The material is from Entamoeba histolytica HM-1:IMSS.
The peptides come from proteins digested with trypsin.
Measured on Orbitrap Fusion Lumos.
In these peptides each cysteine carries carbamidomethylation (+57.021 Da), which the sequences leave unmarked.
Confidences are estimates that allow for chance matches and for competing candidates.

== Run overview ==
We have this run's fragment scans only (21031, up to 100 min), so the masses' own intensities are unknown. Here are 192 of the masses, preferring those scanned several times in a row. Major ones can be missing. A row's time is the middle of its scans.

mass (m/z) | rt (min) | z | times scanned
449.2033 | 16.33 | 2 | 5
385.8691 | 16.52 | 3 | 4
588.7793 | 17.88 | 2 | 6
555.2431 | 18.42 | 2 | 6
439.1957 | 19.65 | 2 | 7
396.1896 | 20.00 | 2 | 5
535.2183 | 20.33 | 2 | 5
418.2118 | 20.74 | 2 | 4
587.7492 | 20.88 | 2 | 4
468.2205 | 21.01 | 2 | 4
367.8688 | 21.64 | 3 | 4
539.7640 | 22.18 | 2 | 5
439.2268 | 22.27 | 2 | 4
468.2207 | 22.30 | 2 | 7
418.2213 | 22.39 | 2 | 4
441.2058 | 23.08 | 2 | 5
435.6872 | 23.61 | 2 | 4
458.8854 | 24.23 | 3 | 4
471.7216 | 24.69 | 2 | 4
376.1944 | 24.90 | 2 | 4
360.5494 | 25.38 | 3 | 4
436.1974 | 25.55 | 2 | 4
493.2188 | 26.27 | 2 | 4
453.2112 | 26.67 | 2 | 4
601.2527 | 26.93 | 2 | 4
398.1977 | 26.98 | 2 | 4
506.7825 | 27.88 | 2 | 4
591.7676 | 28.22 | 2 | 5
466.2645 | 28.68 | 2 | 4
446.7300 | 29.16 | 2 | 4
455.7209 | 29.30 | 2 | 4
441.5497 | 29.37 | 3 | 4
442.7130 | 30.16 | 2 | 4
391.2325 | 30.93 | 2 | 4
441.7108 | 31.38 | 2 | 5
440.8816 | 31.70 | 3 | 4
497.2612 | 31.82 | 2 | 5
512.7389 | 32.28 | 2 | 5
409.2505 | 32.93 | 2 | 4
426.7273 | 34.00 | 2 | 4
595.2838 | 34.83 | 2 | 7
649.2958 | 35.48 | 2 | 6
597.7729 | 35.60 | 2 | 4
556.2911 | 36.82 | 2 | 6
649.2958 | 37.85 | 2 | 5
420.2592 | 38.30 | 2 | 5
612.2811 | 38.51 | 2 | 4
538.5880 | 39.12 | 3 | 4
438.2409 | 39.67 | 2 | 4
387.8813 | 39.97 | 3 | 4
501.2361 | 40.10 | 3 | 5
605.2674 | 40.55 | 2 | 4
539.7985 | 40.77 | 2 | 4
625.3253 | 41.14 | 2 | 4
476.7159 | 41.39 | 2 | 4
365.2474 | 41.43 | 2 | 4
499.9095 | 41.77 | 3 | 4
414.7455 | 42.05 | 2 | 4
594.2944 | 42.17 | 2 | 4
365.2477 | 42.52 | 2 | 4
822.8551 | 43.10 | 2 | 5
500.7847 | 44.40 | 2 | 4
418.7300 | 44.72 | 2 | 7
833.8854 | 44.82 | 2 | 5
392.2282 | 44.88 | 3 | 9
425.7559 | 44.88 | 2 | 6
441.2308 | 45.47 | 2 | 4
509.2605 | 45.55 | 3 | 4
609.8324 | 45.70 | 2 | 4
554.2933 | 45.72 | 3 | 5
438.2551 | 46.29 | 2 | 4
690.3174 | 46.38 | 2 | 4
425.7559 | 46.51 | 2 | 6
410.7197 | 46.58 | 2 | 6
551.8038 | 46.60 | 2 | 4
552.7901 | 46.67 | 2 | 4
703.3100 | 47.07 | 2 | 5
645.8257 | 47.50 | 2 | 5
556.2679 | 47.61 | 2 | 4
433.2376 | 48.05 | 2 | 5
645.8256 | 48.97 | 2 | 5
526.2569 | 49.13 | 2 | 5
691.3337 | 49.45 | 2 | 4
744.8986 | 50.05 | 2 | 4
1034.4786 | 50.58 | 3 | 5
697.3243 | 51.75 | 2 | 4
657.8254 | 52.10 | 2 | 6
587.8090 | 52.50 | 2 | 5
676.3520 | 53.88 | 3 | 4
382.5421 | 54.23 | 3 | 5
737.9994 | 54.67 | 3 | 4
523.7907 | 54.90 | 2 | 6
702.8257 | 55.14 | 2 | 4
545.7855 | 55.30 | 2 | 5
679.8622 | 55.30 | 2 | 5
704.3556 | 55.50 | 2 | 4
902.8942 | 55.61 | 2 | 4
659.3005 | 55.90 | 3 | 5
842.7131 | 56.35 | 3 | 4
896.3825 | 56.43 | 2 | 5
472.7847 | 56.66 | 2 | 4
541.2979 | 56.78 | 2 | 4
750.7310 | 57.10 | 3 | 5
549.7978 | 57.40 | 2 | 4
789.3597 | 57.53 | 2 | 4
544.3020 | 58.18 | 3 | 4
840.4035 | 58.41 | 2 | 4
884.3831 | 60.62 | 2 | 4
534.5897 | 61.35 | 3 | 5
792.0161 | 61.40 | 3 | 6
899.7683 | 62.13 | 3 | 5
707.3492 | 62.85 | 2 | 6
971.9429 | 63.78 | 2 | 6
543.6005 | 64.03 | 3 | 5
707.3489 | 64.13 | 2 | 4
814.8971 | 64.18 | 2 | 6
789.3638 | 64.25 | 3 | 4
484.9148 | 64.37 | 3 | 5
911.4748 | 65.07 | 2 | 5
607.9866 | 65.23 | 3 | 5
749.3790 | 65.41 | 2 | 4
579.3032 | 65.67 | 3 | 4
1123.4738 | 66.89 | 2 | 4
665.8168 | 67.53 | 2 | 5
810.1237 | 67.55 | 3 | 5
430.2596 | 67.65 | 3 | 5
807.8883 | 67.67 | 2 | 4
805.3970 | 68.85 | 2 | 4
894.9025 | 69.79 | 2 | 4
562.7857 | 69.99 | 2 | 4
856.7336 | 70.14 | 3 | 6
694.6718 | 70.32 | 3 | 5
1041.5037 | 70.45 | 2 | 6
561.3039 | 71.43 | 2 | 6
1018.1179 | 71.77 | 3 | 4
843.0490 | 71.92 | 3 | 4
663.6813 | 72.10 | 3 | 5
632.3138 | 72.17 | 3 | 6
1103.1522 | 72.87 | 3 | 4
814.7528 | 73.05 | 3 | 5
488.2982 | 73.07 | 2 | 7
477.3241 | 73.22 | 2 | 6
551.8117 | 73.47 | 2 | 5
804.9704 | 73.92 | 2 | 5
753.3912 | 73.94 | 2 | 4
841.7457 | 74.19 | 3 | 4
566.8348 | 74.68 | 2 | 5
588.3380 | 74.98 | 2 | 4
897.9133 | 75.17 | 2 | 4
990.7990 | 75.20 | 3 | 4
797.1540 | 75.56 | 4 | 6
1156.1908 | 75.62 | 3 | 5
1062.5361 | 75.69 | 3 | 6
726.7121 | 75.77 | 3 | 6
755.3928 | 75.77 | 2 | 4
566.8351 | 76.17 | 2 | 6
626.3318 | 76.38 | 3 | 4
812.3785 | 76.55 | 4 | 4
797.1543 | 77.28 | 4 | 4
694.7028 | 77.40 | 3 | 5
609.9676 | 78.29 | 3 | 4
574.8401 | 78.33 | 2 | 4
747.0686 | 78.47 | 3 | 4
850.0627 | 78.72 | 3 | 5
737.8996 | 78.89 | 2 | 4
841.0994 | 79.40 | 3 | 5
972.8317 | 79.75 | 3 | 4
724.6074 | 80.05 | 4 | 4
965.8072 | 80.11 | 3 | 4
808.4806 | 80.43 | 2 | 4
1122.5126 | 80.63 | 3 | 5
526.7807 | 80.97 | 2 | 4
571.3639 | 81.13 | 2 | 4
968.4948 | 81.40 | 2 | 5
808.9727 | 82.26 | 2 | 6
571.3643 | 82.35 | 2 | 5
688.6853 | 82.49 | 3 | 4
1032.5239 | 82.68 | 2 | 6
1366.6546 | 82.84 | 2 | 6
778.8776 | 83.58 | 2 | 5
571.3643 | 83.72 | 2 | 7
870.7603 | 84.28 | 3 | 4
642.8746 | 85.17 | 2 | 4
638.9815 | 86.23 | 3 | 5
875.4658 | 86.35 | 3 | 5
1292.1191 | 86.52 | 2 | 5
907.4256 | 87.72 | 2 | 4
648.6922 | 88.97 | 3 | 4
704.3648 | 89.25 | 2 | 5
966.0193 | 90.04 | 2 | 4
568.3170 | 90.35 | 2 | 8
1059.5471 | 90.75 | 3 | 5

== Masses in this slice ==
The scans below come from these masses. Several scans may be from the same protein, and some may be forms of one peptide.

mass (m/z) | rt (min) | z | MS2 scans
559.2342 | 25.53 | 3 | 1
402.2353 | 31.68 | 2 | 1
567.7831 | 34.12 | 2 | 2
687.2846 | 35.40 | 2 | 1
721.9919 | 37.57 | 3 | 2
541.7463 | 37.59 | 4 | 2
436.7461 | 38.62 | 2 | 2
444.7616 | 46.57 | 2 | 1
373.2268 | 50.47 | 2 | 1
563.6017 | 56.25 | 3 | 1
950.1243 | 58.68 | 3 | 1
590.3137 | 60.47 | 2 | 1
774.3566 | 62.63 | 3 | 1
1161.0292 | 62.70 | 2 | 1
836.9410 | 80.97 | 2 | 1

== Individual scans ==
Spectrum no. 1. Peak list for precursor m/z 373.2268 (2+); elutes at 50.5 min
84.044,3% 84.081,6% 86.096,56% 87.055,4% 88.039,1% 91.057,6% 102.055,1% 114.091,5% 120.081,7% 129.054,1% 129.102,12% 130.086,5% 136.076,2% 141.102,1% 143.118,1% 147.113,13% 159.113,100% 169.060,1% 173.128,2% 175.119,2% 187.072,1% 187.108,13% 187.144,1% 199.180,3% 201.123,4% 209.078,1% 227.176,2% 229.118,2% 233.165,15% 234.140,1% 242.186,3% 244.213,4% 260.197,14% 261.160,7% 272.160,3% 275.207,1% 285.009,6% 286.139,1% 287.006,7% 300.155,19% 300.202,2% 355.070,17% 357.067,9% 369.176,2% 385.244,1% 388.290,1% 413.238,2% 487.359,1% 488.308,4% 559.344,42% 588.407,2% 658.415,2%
Top candidate: SVADILK (possible); alternatively SVADLIK (possible)
The I/L forms fit the peaks equally well.
From: Uncharacterized protein (EHI_083620, C4M946)
Fragment ions (top candidate):
84.081,imm(K-NH3)
86.096,imm(L/I)
88.039,imm(D)
129.102,y1-H2O+
130.086,y1-NH3+
147.113,y1+
159.113,a2+
187.072,internal AD
187.108,b2+
199.180,internal IL-CO
201.123,internal DI-CO
227.176,internal IL
229.118,internal DI
242.186,y2-H2O+
260.197,y2+
286.139,internal VAD
300.155,internal ADI
413.238,internal ADIL
488.308,y4+
559.344,y5+
658.415,y6+

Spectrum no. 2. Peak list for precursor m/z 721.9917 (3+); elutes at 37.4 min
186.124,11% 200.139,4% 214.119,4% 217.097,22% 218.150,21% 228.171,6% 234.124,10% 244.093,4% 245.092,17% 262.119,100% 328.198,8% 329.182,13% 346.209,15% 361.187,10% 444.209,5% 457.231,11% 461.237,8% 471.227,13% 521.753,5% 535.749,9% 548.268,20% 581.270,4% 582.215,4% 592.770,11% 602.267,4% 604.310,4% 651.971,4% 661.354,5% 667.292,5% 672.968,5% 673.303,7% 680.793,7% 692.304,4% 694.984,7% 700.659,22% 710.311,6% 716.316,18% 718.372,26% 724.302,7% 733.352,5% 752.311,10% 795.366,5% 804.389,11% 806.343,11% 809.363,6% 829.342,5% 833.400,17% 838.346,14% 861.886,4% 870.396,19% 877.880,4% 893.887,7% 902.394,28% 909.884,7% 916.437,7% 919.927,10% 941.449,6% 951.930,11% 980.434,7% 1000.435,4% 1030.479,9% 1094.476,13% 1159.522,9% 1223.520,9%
Top candidate: FNVKDEAHENM(ox)DGLSDQAK (confident)
From: Uncharacterized protein (EHI_083620, C4M946)
Fragment ions:
186.124,internal NV-CO
200.139,y2-H2O+
214.119,internal NV
218.150,y2+
228.171,internal VK
234.124,a2+
244.093,internal EN
245.092,b2-NH3+
262.119,b2+
328.198,y3-H2O+
329.182,y3-NH3+
346.209,y3+
361.187,b3+
444.209,y4-NH3+
461.237,y4+
471.227,b8++
535.749,b9++
548.268,y5+
592.770,b10++
604.310,b5+
661.354,y6+
672.968,y18+++
673.303,y18+++ iso1
680.793,y12++
700.659,precursor-CH4SO+++
716.316,y13++
718.372,y7+
733.352,b6+
752.311,b13++
804.389,b7+
806.343,y15-CH4SO++
829.342,y15-H2O++
833.400,y8+
838.346,y15++
870.396,y16-CH4SO++
893.887,y16-NH3++
902.394,y16++
909.884,b16++
916.437,y9-CH4SO+
919.927,y17-CH4SO++
941.449,b8+
951.930,y17++
980.434,y9+
1000.435,b18-H2O++
1030.479,y10-CH4SO+
1094.476,y10+
1159.522,y11-CH4SO+
1223.520,y11+

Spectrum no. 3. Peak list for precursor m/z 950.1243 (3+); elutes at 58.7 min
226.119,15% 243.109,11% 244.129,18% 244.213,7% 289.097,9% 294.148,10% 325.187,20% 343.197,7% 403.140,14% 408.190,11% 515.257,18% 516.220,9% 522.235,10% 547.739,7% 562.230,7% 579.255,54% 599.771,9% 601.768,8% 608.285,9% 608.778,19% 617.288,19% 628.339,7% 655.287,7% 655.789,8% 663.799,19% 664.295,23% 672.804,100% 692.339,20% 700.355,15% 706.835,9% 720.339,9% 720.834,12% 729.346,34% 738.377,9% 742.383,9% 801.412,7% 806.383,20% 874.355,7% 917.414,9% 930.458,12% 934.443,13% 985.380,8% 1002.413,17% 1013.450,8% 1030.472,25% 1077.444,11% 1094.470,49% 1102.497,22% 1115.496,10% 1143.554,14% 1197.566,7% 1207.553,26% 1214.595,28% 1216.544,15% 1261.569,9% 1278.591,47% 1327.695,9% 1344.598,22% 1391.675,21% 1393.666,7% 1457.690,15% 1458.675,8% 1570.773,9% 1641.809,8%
Top candidate: AATVGKGDTEGDNQLIAICQNIGNNM(ox)K (confident)
From: Uncharacterized protein (EHI_083620, C4M946)
Fragment ions:
226.119,b3-H2O+
243.109,internal NQ
244.129,b3+
289.097,internal CQ
294.148,y2+
325.187,b4-H2O+
343.197,b4+
403.140,internal CQN
408.190,y3+
515.257,y5-CH4SO+
516.220,internal ICQN
522.235,y4+
547.739,y9++
562.230,y5-NH3+
579.255,y5+
599.771,b13-H2O++
608.778,b13++
628.339,y6-CH4SO+
663.799,b14-H2O++
664.295,b14-NH3++
672.804,b14++
692.339,y6+
720.339,b15-H2O++
720.834,b15-NH3++
729.346,b15++
742.383,y7-CH4SO+
801.412,b9+
806.383,y7+
917.414,y8-NH3+
930.458,b10+
934.443,y8+
1030.472,y9-CH4SO+
1077.444,y9-NH3+
1094.470,y9+
1102.497,b12+
1143.554,y10-CH4SO+
1207.553,y10+
1214.595,y11-CH4SO+
1216.544,b13+
1261.569,y11-NH3+
1278.591,y11+
1344.598,b14+
1391.675,y12+
1457.690,b15+
1570.773,b16+
1641.809,b17+

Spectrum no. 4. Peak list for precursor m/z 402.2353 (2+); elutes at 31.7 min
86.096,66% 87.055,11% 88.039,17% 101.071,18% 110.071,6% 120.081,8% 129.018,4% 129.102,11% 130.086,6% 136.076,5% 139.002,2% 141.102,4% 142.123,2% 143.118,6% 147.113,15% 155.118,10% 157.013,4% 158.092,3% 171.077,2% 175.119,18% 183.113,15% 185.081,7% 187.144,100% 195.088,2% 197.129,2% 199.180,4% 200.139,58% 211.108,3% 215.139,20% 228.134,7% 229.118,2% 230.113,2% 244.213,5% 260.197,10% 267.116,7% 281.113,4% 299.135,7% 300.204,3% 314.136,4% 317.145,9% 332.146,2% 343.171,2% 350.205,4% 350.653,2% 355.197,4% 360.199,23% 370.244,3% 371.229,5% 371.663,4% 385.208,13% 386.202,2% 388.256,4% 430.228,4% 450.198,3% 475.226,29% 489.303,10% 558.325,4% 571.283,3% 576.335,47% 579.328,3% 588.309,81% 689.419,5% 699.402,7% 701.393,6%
Top candidate: NLSTQLK (confident)
From: Uncharacterized protein (EHI_083620, C4M946)
Fragment ions:
86.096,imm(L/I)
87.055,a1+
101.071,imm(Q)
129.102,y1-H2O+
130.086,y1-NH3+
147.113,y1+
200.139,a2+
211.108,b2-NH3+
228.134,b2+
260.197,y2+
299.135,internal STQ-H2O
317.145,internal STQ
370.244,y3-H2O+
371.229,y3-NH3+
388.256,y3+
430.228,internal LSTQ
489.303,y4+
558.325,y5-H2O+
576.335,y5+
689.419,y6+
Another precursor seems to contribute: TLIDNAR (2+), giving y1+ 175.119, b2+ 215.139, y3+ 360.199, y4+ 475.226, y5+ 588.309, y6+ 701.393

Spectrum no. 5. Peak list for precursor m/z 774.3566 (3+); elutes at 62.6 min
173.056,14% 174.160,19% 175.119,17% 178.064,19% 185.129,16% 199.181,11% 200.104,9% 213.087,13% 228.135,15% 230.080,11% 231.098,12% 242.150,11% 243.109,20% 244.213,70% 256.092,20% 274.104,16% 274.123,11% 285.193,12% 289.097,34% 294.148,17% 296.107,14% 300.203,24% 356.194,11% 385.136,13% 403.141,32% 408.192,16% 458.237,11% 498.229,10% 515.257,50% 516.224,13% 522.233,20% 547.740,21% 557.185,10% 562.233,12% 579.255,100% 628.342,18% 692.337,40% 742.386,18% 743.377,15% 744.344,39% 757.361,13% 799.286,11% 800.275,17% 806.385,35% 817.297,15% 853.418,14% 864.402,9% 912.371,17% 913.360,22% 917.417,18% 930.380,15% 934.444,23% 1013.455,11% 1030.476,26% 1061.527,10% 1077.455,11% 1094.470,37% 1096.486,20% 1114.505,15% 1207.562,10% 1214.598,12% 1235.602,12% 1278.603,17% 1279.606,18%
Against scan 3, the neutral mass is about 527.30 Da lighter. The peaks in common include that scan's y5+, y6+, y7+, y8+, y9+, y9++, y10+ and y11+. Moved by the same mass: scan 3's b9+ to 274.104 (b3+ here), b14+ to 817.297 (b8+ here), b15+ to 930.380 (b9+ here), b17+ to 1114.505 (b11+ here).
Top candidate: GDTEGDNQLIAICQNIGNNM(ox)K (confident)
From: Uncharacterized protein (EHI_083620, C4M946)
Fragment ions:
173.056,b2+
185.129,internal IA
213.087,internal TE-H2O
228.135,internal NI
231.098,internal TE
242.150,internal QL
243.109,internal NQ
256.092,b3-H2O+
274.104,b3+
274.123,internal IC
289.097,internal CQ
294.148,y2+
356.194,internal NQL
385.136,b4-H2O+
403.141,b4+
408.192,y3+
458.237,y4-CH4SO+
515.257,y5-CH4SO+
516.224,internal ICQN
522.233,y4+
547.740,y9++
557.185,b6-H2O+
562.233,y5-NH3+
579.255,y5+
628.342,y6-CH4SO+
692.337,y6+
742.386,y7-CH4SO+
799.286,b8-H2O+
800.275,b8-NH3+
806.385,y7+
817.297,b8+
912.371,b9-H2O+
913.360,b9-NH3+
917.417,y8-NH3+
930.380,b9+
934.444,y8+
1030.476,y9-CH4SO+
1077.455,y9-NH3+
1094.470,y9+
1096.486,b11-H2O+
1114.505,b11+
1207.562,y10+
1214.598,y11-CH4SO+
1278.603,y11+
1279.606,y11+ iso1

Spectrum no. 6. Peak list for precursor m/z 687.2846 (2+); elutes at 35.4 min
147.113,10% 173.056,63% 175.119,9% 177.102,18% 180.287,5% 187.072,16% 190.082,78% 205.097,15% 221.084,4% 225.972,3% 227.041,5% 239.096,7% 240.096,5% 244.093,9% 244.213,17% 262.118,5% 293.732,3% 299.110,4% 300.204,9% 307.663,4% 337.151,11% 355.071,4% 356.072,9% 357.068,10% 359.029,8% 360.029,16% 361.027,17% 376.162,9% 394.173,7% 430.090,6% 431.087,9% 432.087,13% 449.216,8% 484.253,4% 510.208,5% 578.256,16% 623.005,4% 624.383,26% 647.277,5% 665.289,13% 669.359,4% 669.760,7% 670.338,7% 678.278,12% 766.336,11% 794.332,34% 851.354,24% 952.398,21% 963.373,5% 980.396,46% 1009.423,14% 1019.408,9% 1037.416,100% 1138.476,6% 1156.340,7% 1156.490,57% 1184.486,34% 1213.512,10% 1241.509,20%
Top candidate: RYEESEGEGFGN (confident)
From: GTP-binding protein EhRabX36, putative (EHI_110300, A0A8U0WP10)
Fragment ions:
173.056,y2-NH3+
177.102,internal GF-CO
187.072,internal EG
190.082,y2+
205.097,internal GF
244.093,internal GEG
262.118,internal GFG
337.151,y3+
376.162,y4-H2O+
394.173,y4+
449.216,b3+
510.208,b9-H2O++
578.256,b4+
647.277,b5-H2O+
665.289,b5+
678.278,precursor-H2O++
766.336,a6+
794.332,b6+
851.354,b7+
952.398,a8+
963.373,b8-NH3+
980.396,b8+
1009.423,a9+
1019.408,b9-H2O+
1037.416,b9+
1156.490,a10+
1184.486,b10+
1213.512,a11+
1241.509,b11+

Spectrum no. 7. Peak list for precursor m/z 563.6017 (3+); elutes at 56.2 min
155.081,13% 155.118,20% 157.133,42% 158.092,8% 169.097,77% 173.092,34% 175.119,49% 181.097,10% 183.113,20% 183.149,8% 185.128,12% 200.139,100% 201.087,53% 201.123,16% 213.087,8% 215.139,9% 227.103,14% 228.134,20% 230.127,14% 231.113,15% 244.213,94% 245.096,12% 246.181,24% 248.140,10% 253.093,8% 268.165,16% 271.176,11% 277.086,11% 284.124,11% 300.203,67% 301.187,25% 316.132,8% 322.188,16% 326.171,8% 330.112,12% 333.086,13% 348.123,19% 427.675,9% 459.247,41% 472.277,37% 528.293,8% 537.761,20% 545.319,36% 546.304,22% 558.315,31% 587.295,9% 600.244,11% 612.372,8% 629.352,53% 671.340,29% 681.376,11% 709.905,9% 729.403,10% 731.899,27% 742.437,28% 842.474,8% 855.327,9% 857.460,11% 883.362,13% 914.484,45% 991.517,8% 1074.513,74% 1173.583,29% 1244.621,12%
Top candidate: AEM(ox)PAVCGDIAVHFR (confident)
From: Uncharacterized protein (EHI_083620, C4M946)
Fragment ions:
158.092,y1-NH3+
173.092,a2+
175.119,y1+
201.087,b2+
230.127,y3++
268.165,internal PAV
284.124,b3-CH4SO+
316.132,internal M(ox)PA
322.188,y2+
330.112,b3-H2O+
333.086,internal CGD
348.123,b3+
459.247,y3+
537.761,y9++
558.315,y4+
587.295,y10++
600.244,internal PAVCGD
629.352,y5+
671.340,y12++
742.437,y6+
857.460,y7+
883.362,b9-CH4SO+
914.484,y8+
1074.513,y9+
1173.583,y10+
1244.621,y11+

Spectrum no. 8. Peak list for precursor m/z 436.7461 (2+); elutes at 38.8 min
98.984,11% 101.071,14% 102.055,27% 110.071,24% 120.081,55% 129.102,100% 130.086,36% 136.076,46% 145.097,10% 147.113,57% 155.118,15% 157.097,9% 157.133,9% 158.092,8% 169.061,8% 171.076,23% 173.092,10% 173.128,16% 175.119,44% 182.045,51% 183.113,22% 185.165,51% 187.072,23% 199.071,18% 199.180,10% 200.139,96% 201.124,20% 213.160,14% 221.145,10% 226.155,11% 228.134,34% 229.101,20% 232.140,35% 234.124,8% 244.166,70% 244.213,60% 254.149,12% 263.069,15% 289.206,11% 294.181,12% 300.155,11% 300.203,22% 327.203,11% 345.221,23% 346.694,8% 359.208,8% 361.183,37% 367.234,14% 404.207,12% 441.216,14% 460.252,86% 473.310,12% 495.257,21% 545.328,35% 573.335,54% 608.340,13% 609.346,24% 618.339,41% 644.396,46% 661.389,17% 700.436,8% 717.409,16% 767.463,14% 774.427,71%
Top candidate: EGIIVEGR (confident)
From: Uncharacterized protein (EHI_083620, C4M946)
Fragment ions:
102.055,a1+
158.092,y1-NH3+
169.061,b2-H2O+
175.119,y1+
187.072,b2+
232.140,y2+
300.155,b3+
361.183,y3+
460.252,y4+
573.335,y5+

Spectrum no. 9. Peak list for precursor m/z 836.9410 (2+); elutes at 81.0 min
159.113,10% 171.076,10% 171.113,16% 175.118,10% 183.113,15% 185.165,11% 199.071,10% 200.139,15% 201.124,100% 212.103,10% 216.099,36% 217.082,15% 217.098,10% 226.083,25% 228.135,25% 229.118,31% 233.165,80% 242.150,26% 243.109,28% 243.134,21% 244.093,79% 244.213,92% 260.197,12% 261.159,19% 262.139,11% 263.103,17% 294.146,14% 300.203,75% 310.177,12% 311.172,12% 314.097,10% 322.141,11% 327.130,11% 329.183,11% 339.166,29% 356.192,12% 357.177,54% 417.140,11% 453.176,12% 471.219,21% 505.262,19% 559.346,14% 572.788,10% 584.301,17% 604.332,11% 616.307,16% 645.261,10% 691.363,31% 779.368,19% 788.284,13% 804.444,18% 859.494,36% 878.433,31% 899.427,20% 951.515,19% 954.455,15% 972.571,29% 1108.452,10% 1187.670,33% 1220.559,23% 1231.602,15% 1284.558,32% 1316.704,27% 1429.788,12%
Top candidate: NELESQINSVADLIK (confident)
From: Uncharacterized protein (EHI_083620, C4M946)
Fragment ions:
216.099,a2+
226.083,b2-H2O+
244.093,b2+
260.197,y2+
329.183,a3+
339.166,b3-H2O+
356.192,internal QIN
357.177,b3+
559.346,y5+
859.494,y8+
972.571,y9+
1187.670,y11+
1316.704,y12+
1429.788,y13+

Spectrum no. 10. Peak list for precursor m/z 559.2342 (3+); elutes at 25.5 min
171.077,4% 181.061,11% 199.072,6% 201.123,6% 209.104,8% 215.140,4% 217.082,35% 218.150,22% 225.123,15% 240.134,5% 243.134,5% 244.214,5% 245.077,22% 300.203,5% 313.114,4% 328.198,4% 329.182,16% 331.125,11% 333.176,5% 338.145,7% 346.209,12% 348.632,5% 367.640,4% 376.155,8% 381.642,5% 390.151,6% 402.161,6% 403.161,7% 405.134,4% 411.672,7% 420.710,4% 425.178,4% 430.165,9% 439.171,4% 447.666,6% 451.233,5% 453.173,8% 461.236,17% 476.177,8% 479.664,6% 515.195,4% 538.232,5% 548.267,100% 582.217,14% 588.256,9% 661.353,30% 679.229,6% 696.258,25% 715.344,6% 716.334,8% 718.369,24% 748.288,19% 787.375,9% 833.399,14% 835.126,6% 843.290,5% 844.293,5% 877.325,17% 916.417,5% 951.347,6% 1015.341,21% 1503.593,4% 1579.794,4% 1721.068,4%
Against scan 2, this peptide measures about 488.27 Da lighter. The peaks in common include scan 2's y2+, y3+, y4+, y5+, y6+, y7+ and y8+. Moved by the same mass, divided by the ion's charge: that scan's b6+ to 245.077 (b2+ here), b8+ to 453.173 (b4+ here), b10++ to 348.632 (b6++ here).
Top candidate: DEAHENM(ox)DGLSDQAK (confident)
From: Uncharacterized protein (EHI_083620, C4M946)
Fragment ions:
201.123,y2-NH3+
209.104,internal AH
217.082,a2+
218.150,y2+
245.077,b2+
313.114,internal SDQ-H2O
328.198,y3-H2O+
329.182,y3-NH3+
331.125,internal SDQ
338.145,internal EAH
346.209,y3+
348.632,b6++
402.161,internal SDQA
425.178,a4+
453.173,b4+
461.236,y4+
479.664,b8++
548.267,y5+
582.217,b5+
661.353,y6+
679.229,b6-NH3+
696.258,b6+
718.369,y7+
833.399,y8+
843.290,b7+
844.293,b7+ iso1
951.347,b9-CH4SO+
1015.341,b9+

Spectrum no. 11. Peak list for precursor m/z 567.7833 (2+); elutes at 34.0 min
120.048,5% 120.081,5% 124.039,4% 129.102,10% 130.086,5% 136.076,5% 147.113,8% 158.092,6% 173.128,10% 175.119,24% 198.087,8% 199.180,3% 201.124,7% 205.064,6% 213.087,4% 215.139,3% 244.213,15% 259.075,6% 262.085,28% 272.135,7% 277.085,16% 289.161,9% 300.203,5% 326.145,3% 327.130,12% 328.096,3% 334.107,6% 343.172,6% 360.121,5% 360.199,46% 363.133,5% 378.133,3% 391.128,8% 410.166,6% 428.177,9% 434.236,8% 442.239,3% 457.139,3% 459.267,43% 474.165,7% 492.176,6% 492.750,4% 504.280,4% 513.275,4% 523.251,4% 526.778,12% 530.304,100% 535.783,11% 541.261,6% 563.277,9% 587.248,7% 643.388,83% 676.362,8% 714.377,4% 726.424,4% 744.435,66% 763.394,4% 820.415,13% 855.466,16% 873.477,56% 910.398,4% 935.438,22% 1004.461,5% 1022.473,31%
Top candidate: GGM(ox)ETLAVANR (confident)
From: Uncharacterized protein (EHI_083620, C4M946)
Fragment ions:
158.092,y1-NH3+
175.119,y1+
198.087,b3-CH4SO+
205.064,internal GM(ox)
215.139,internal TL
259.075,internal M(ox)E-H2O
262.085,b3+
272.135,y2-NH3+
277.085,internal M(ox)E
289.161,y2+
327.130,b4-CH4SO+
334.107,internal GM(ox)E
343.172,y3-NH3+
360.121,internal M(ox)ET-H2O
360.199,y3+
363.133,a4+
378.133,internal M(ox)ET
391.128,b4+
428.177,b5-CH4SO+
442.239,y4-NH3+
459.267,y4+
474.165,b5-H2O+
492.176,b5+
513.275,y5-NH3+
530.304,y5+
535.783,precursor-CH4SO++
541.261,b6-CH4SO+
587.248,b6-H2O+
643.388,y6+
726.424,y7-H2O+
744.435,y7+
855.466,y8-H2O+
873.477,y8+

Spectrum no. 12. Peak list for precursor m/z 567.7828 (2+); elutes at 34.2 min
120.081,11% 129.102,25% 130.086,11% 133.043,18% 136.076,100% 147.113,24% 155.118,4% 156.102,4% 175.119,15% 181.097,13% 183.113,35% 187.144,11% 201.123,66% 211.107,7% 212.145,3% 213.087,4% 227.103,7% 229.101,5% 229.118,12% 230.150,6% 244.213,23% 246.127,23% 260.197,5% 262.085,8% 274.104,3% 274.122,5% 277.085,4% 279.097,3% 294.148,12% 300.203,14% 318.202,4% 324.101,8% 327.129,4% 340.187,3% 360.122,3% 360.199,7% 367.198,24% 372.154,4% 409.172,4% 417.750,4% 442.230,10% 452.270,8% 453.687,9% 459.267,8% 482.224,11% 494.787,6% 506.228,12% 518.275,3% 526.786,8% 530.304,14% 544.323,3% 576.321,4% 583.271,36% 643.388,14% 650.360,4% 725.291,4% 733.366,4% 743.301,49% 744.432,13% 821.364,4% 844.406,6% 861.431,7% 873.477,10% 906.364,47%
The same precursor as scan 11 and at about the same time. The peaks in common include scan 11's b3+, y1+, y3+, y4+, y5+, y6+, y7+ and y8+.
Top candidate: GGM(ox)ETLAVANR (probable)
From: Uncharacterized protein (EHI_083620, C4M946)
Fragment ions:
175.119,y1+
262.085,b3+
327.129,b4-CH4SO+
360.199,y3+
459.267,y4+
530.304,y5+
643.388,y6+
744.432,y7+
873.477,y8+

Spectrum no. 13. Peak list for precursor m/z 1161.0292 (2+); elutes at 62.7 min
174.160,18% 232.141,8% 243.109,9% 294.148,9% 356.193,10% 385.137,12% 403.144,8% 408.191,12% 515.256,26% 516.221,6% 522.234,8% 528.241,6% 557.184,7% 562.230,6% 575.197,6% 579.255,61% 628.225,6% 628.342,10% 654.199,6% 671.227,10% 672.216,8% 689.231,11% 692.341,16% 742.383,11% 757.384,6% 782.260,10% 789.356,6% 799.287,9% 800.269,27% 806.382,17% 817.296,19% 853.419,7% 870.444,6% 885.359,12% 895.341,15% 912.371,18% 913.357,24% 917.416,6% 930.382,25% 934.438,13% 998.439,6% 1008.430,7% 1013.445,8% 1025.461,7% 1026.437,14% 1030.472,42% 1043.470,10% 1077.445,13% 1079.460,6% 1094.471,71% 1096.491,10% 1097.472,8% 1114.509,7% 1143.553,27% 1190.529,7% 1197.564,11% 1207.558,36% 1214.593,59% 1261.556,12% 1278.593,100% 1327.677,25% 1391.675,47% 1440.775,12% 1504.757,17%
Same neutral mass as scan 5, in a different charge state and at about the same time. Recurring here: scan 5's y4+, y5+, y6+, y7+, y8+, y9+, y10+ and y11+.
Top candidate: GDTEGDNQLIAICQNIGNNM(ox)K (confident)
From: Uncharacterized protein (EHI_083620, C4M946)
Fragment ions:
243.109,internal NQ
294.148,y2+
356.193,internal NQL
385.137,b4-H2O+
403.144,b4+
408.191,y3+
515.256,y5-CH4SO+
516.221,internal ICQN
522.234,y4+
557.184,b6-H2O+
562.230,y5-NH3+
575.197,b6+
579.255,y5+
628.342,y6-CH4SO+
671.227,b7-H2O+
672.216,b7-NH3+
689.231,b7+
692.341,y6+
742.383,y7-CH4SO+
789.356,y7-NH3+
799.287,b8-H2O+
800.269,b8-NH3+
806.382,y7+
817.296,b8+
870.444,y8-CH4SO+
912.371,b9-H2O+
913.357,b9-NH3+
917.416,y8-NH3+
930.382,b9+
934.438,y8+
1025.461,b10-H2O+
1026.437,b10-NH3+
1030.472,y9-CH4SO+
1043.470,b10+
1077.445,y9-NH3+
1094.471,y9+
1096.491,b11-H2O+
1097.472,b11-NH3+
1114.509,b11+
1143.553,y10-CH4SO+
1190.529,y10-NH3+
1207.558,y10+
1214.593,y11-CH4SO+
1261.556,y11-NH3+
1278.593,y11+
1327.677,y12-CH4SO+
1391.675,y12+
1504.757,y13+

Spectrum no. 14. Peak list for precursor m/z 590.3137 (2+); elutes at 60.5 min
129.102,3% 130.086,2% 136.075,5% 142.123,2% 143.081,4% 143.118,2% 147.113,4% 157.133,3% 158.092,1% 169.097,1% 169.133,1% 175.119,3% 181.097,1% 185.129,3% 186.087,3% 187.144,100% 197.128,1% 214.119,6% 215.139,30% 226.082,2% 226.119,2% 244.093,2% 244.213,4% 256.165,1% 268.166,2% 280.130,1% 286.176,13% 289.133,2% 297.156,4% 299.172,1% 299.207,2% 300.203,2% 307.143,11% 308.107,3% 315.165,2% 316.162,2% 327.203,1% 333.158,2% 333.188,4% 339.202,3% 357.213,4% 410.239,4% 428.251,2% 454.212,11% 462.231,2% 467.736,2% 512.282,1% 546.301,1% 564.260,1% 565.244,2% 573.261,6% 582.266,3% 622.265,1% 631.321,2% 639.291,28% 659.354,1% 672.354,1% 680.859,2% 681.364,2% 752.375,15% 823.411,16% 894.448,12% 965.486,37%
Top candidate: TIAAAIGQFCK (confident)
From: Uncharacterized protein (EHI_083620, C4M946)
Fragment ions:
129.102,y1-H2O+
130.086,y1-NH3+
143.081,internal AA
147.113,y1+
157.133,internal IA-CO
158.092,internal GQ-CO
185.129,internal IA
186.087,internal GQ
187.144,a2+
197.128,b2-H2O+
214.119,internal AAA
215.139,b2+
256.165,internal IAA
268.166,b3-H2O+
286.176,b3+
289.133,y2-H2O+
299.172,internal IGQ
307.143,y2+
308.107,internal FC
327.203,internal IAAA
333.158,internal GQF
339.202,b4-H2O+
357.213,b4+
410.239,b5-H2O+
428.251,b5+
454.212,y3+
564.260,y4-H2O+
565.244,y4-NH3+
582.266,y4+
622.265,y5-NH3+
639.291,y5+
752.375,y6+
823.411,y7+
894.448,y8+
965.486,y9+

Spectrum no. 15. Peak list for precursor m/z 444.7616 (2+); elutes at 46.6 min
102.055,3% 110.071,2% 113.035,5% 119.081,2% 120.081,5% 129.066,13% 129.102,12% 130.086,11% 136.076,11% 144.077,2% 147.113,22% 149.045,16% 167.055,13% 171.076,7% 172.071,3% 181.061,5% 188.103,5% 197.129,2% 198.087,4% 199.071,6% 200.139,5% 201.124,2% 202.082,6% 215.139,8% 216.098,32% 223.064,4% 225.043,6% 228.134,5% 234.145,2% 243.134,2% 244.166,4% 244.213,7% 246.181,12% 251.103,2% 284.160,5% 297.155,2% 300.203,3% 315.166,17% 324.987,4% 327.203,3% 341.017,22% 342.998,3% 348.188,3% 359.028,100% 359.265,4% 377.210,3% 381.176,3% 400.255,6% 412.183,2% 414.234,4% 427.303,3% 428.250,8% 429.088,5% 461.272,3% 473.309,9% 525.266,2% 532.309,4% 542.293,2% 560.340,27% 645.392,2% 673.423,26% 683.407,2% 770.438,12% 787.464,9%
Top candidate: TNLSNLVK (confident)
From: Uncharacterized protein (EHI_083620, C4M946)
Fragment ions:
129.102,y1-H2O+
130.086,y1-NH3+
147.113,y1+
188.103,a2+
198.087,b2-H2O+
199.071,b2-NH3+
216.098,b2+
246.181,y2+
297.155,internal NLS-H2O
315.166,internal NLS
327.203,internal NLV
359.265,y3+
414.234,internal SNLV
428.250,internal LSNL
473.309,y4+
560.340,y5+
673.423,y6+
770.438,y7-NH3+
787.464,y7+
Another precursor seems to contribute: ELLAINSK (2+), giving y2+ 234.145, b2+ 243.134, y3+ 348.188, y4+ 461.272, y5+ 532.309, y6+ 645.392

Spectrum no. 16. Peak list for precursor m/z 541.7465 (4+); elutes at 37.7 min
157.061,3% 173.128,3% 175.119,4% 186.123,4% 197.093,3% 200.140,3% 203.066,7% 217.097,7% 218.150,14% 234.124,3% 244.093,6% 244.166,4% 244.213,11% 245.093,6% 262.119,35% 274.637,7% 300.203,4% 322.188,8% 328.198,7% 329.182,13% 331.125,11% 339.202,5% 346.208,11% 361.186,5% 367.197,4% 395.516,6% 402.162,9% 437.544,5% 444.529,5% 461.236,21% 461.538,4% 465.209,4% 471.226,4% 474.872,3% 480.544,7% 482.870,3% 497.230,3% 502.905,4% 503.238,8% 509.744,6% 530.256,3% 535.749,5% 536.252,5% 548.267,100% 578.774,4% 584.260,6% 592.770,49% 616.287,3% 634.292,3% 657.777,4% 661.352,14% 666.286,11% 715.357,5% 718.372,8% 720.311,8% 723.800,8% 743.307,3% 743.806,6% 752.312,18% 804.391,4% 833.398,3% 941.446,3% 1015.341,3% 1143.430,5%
Same neutral mass as scan 2, in a different charge state and at about the same time. Shared peaks include that scan's b13++, y2+, y3+, y4+, y5+, y6+, y7+ and y8+.
Top candidate: FNVKDEAHENM(ox)DGLSDQAK (confident)
From: Uncharacterized protein (EHI_083620, C4M946)
Fragment ions:
200.140,y2-H2O+
203.066,internal SD
218.150,y2+
234.124,a2+
244.093,internal EN
245.093,b2-NH3+
262.119,b2+
274.637,y5++
328.198,y3-H2O+
329.182,y3-NH3+
331.125,internal SDQ
346.208,y3+
361.186,b3+
395.516,b10+++
402.162,internal SDQA
444.529,b11+++
461.236,y4+
471.226,b8++
482.870,b12+++
530.256,y5-H2O+
535.749,b9++
536.252,b9++ iso1
548.267,y5+
584.260,b10-NH3++
592.770,b10++
657.777,b11-NH3++
661.352,y6+
666.286,b11++
718.372,y7+
723.800,b12++
743.307,b13-H2O++
743.806,b13-NH3++
752.312,b13++
804.391,b7+
833.398,y8+
941.446,b8+

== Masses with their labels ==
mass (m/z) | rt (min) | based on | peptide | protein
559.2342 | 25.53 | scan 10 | DEAHENM(ox)DGLSDQAK | Uncharacterized protein (C4M946)
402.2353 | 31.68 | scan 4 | NLSTQLK | Uncharacterized protein (C4M946)
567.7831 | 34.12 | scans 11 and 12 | GGM(ox)ETLAVANR | Uncharacterized protein (C4M946)
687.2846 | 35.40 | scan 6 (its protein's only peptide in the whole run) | RYEESEGEGFGN | GTP-binding protein EhRabX36, putative (A0A8U0WP10) (rests on one peptide)
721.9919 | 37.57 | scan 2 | FNVKDEAHENM(ox)DGLSDQAK | Uncharacterized protein (C4M946)
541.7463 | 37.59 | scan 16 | FNVKDEAHENM(ox)DGLSDQAK | Uncharacterized protein (C4M946)
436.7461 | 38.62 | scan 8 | EGIIVEGR | Uncharacterized protein (C4M946)
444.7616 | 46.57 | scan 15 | TNLSNLVK | Uncharacterized protein (C4M946)
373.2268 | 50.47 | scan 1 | SVADILK (I or L uncertain) | Uncharacterized protein (C4M946)
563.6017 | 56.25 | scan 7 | AEM(ox)PAVCGDIAVHFR | Uncharacterized protein (C4M946)
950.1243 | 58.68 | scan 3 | AATVGKGDTEGDNQLIAICQNIGNNM(ox)K | Uncharacterized protein (C4M946)
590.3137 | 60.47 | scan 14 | TIAAAIGQFCK | Uncharacterized protein (C4M946)
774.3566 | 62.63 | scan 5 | GDTEGDNQLIAICQNIGNNM(ox)K | Uncharacterized protein (C4M946)
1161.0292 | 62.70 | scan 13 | GDTEGDNQLIAICQNIGNNM(ox)K | Uncharacterized protein (C4M946)
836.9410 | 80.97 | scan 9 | NELESQINSVADLIK | Uncharacterized protein (C4M946)

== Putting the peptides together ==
- Scans 1, 2, 3, 4, 5, 7, 8, 9, 10, 11, 12, 13, 14, 15 and 16: 12 peptides of Uncharacterized protein (EHI_083620, C4M946). These scans cover residues 1415-1422, 1436-1454, 1491-1505, 1526-1540, 1552-1570, 1597-1603 and 1610-1647 of its 1653 residues.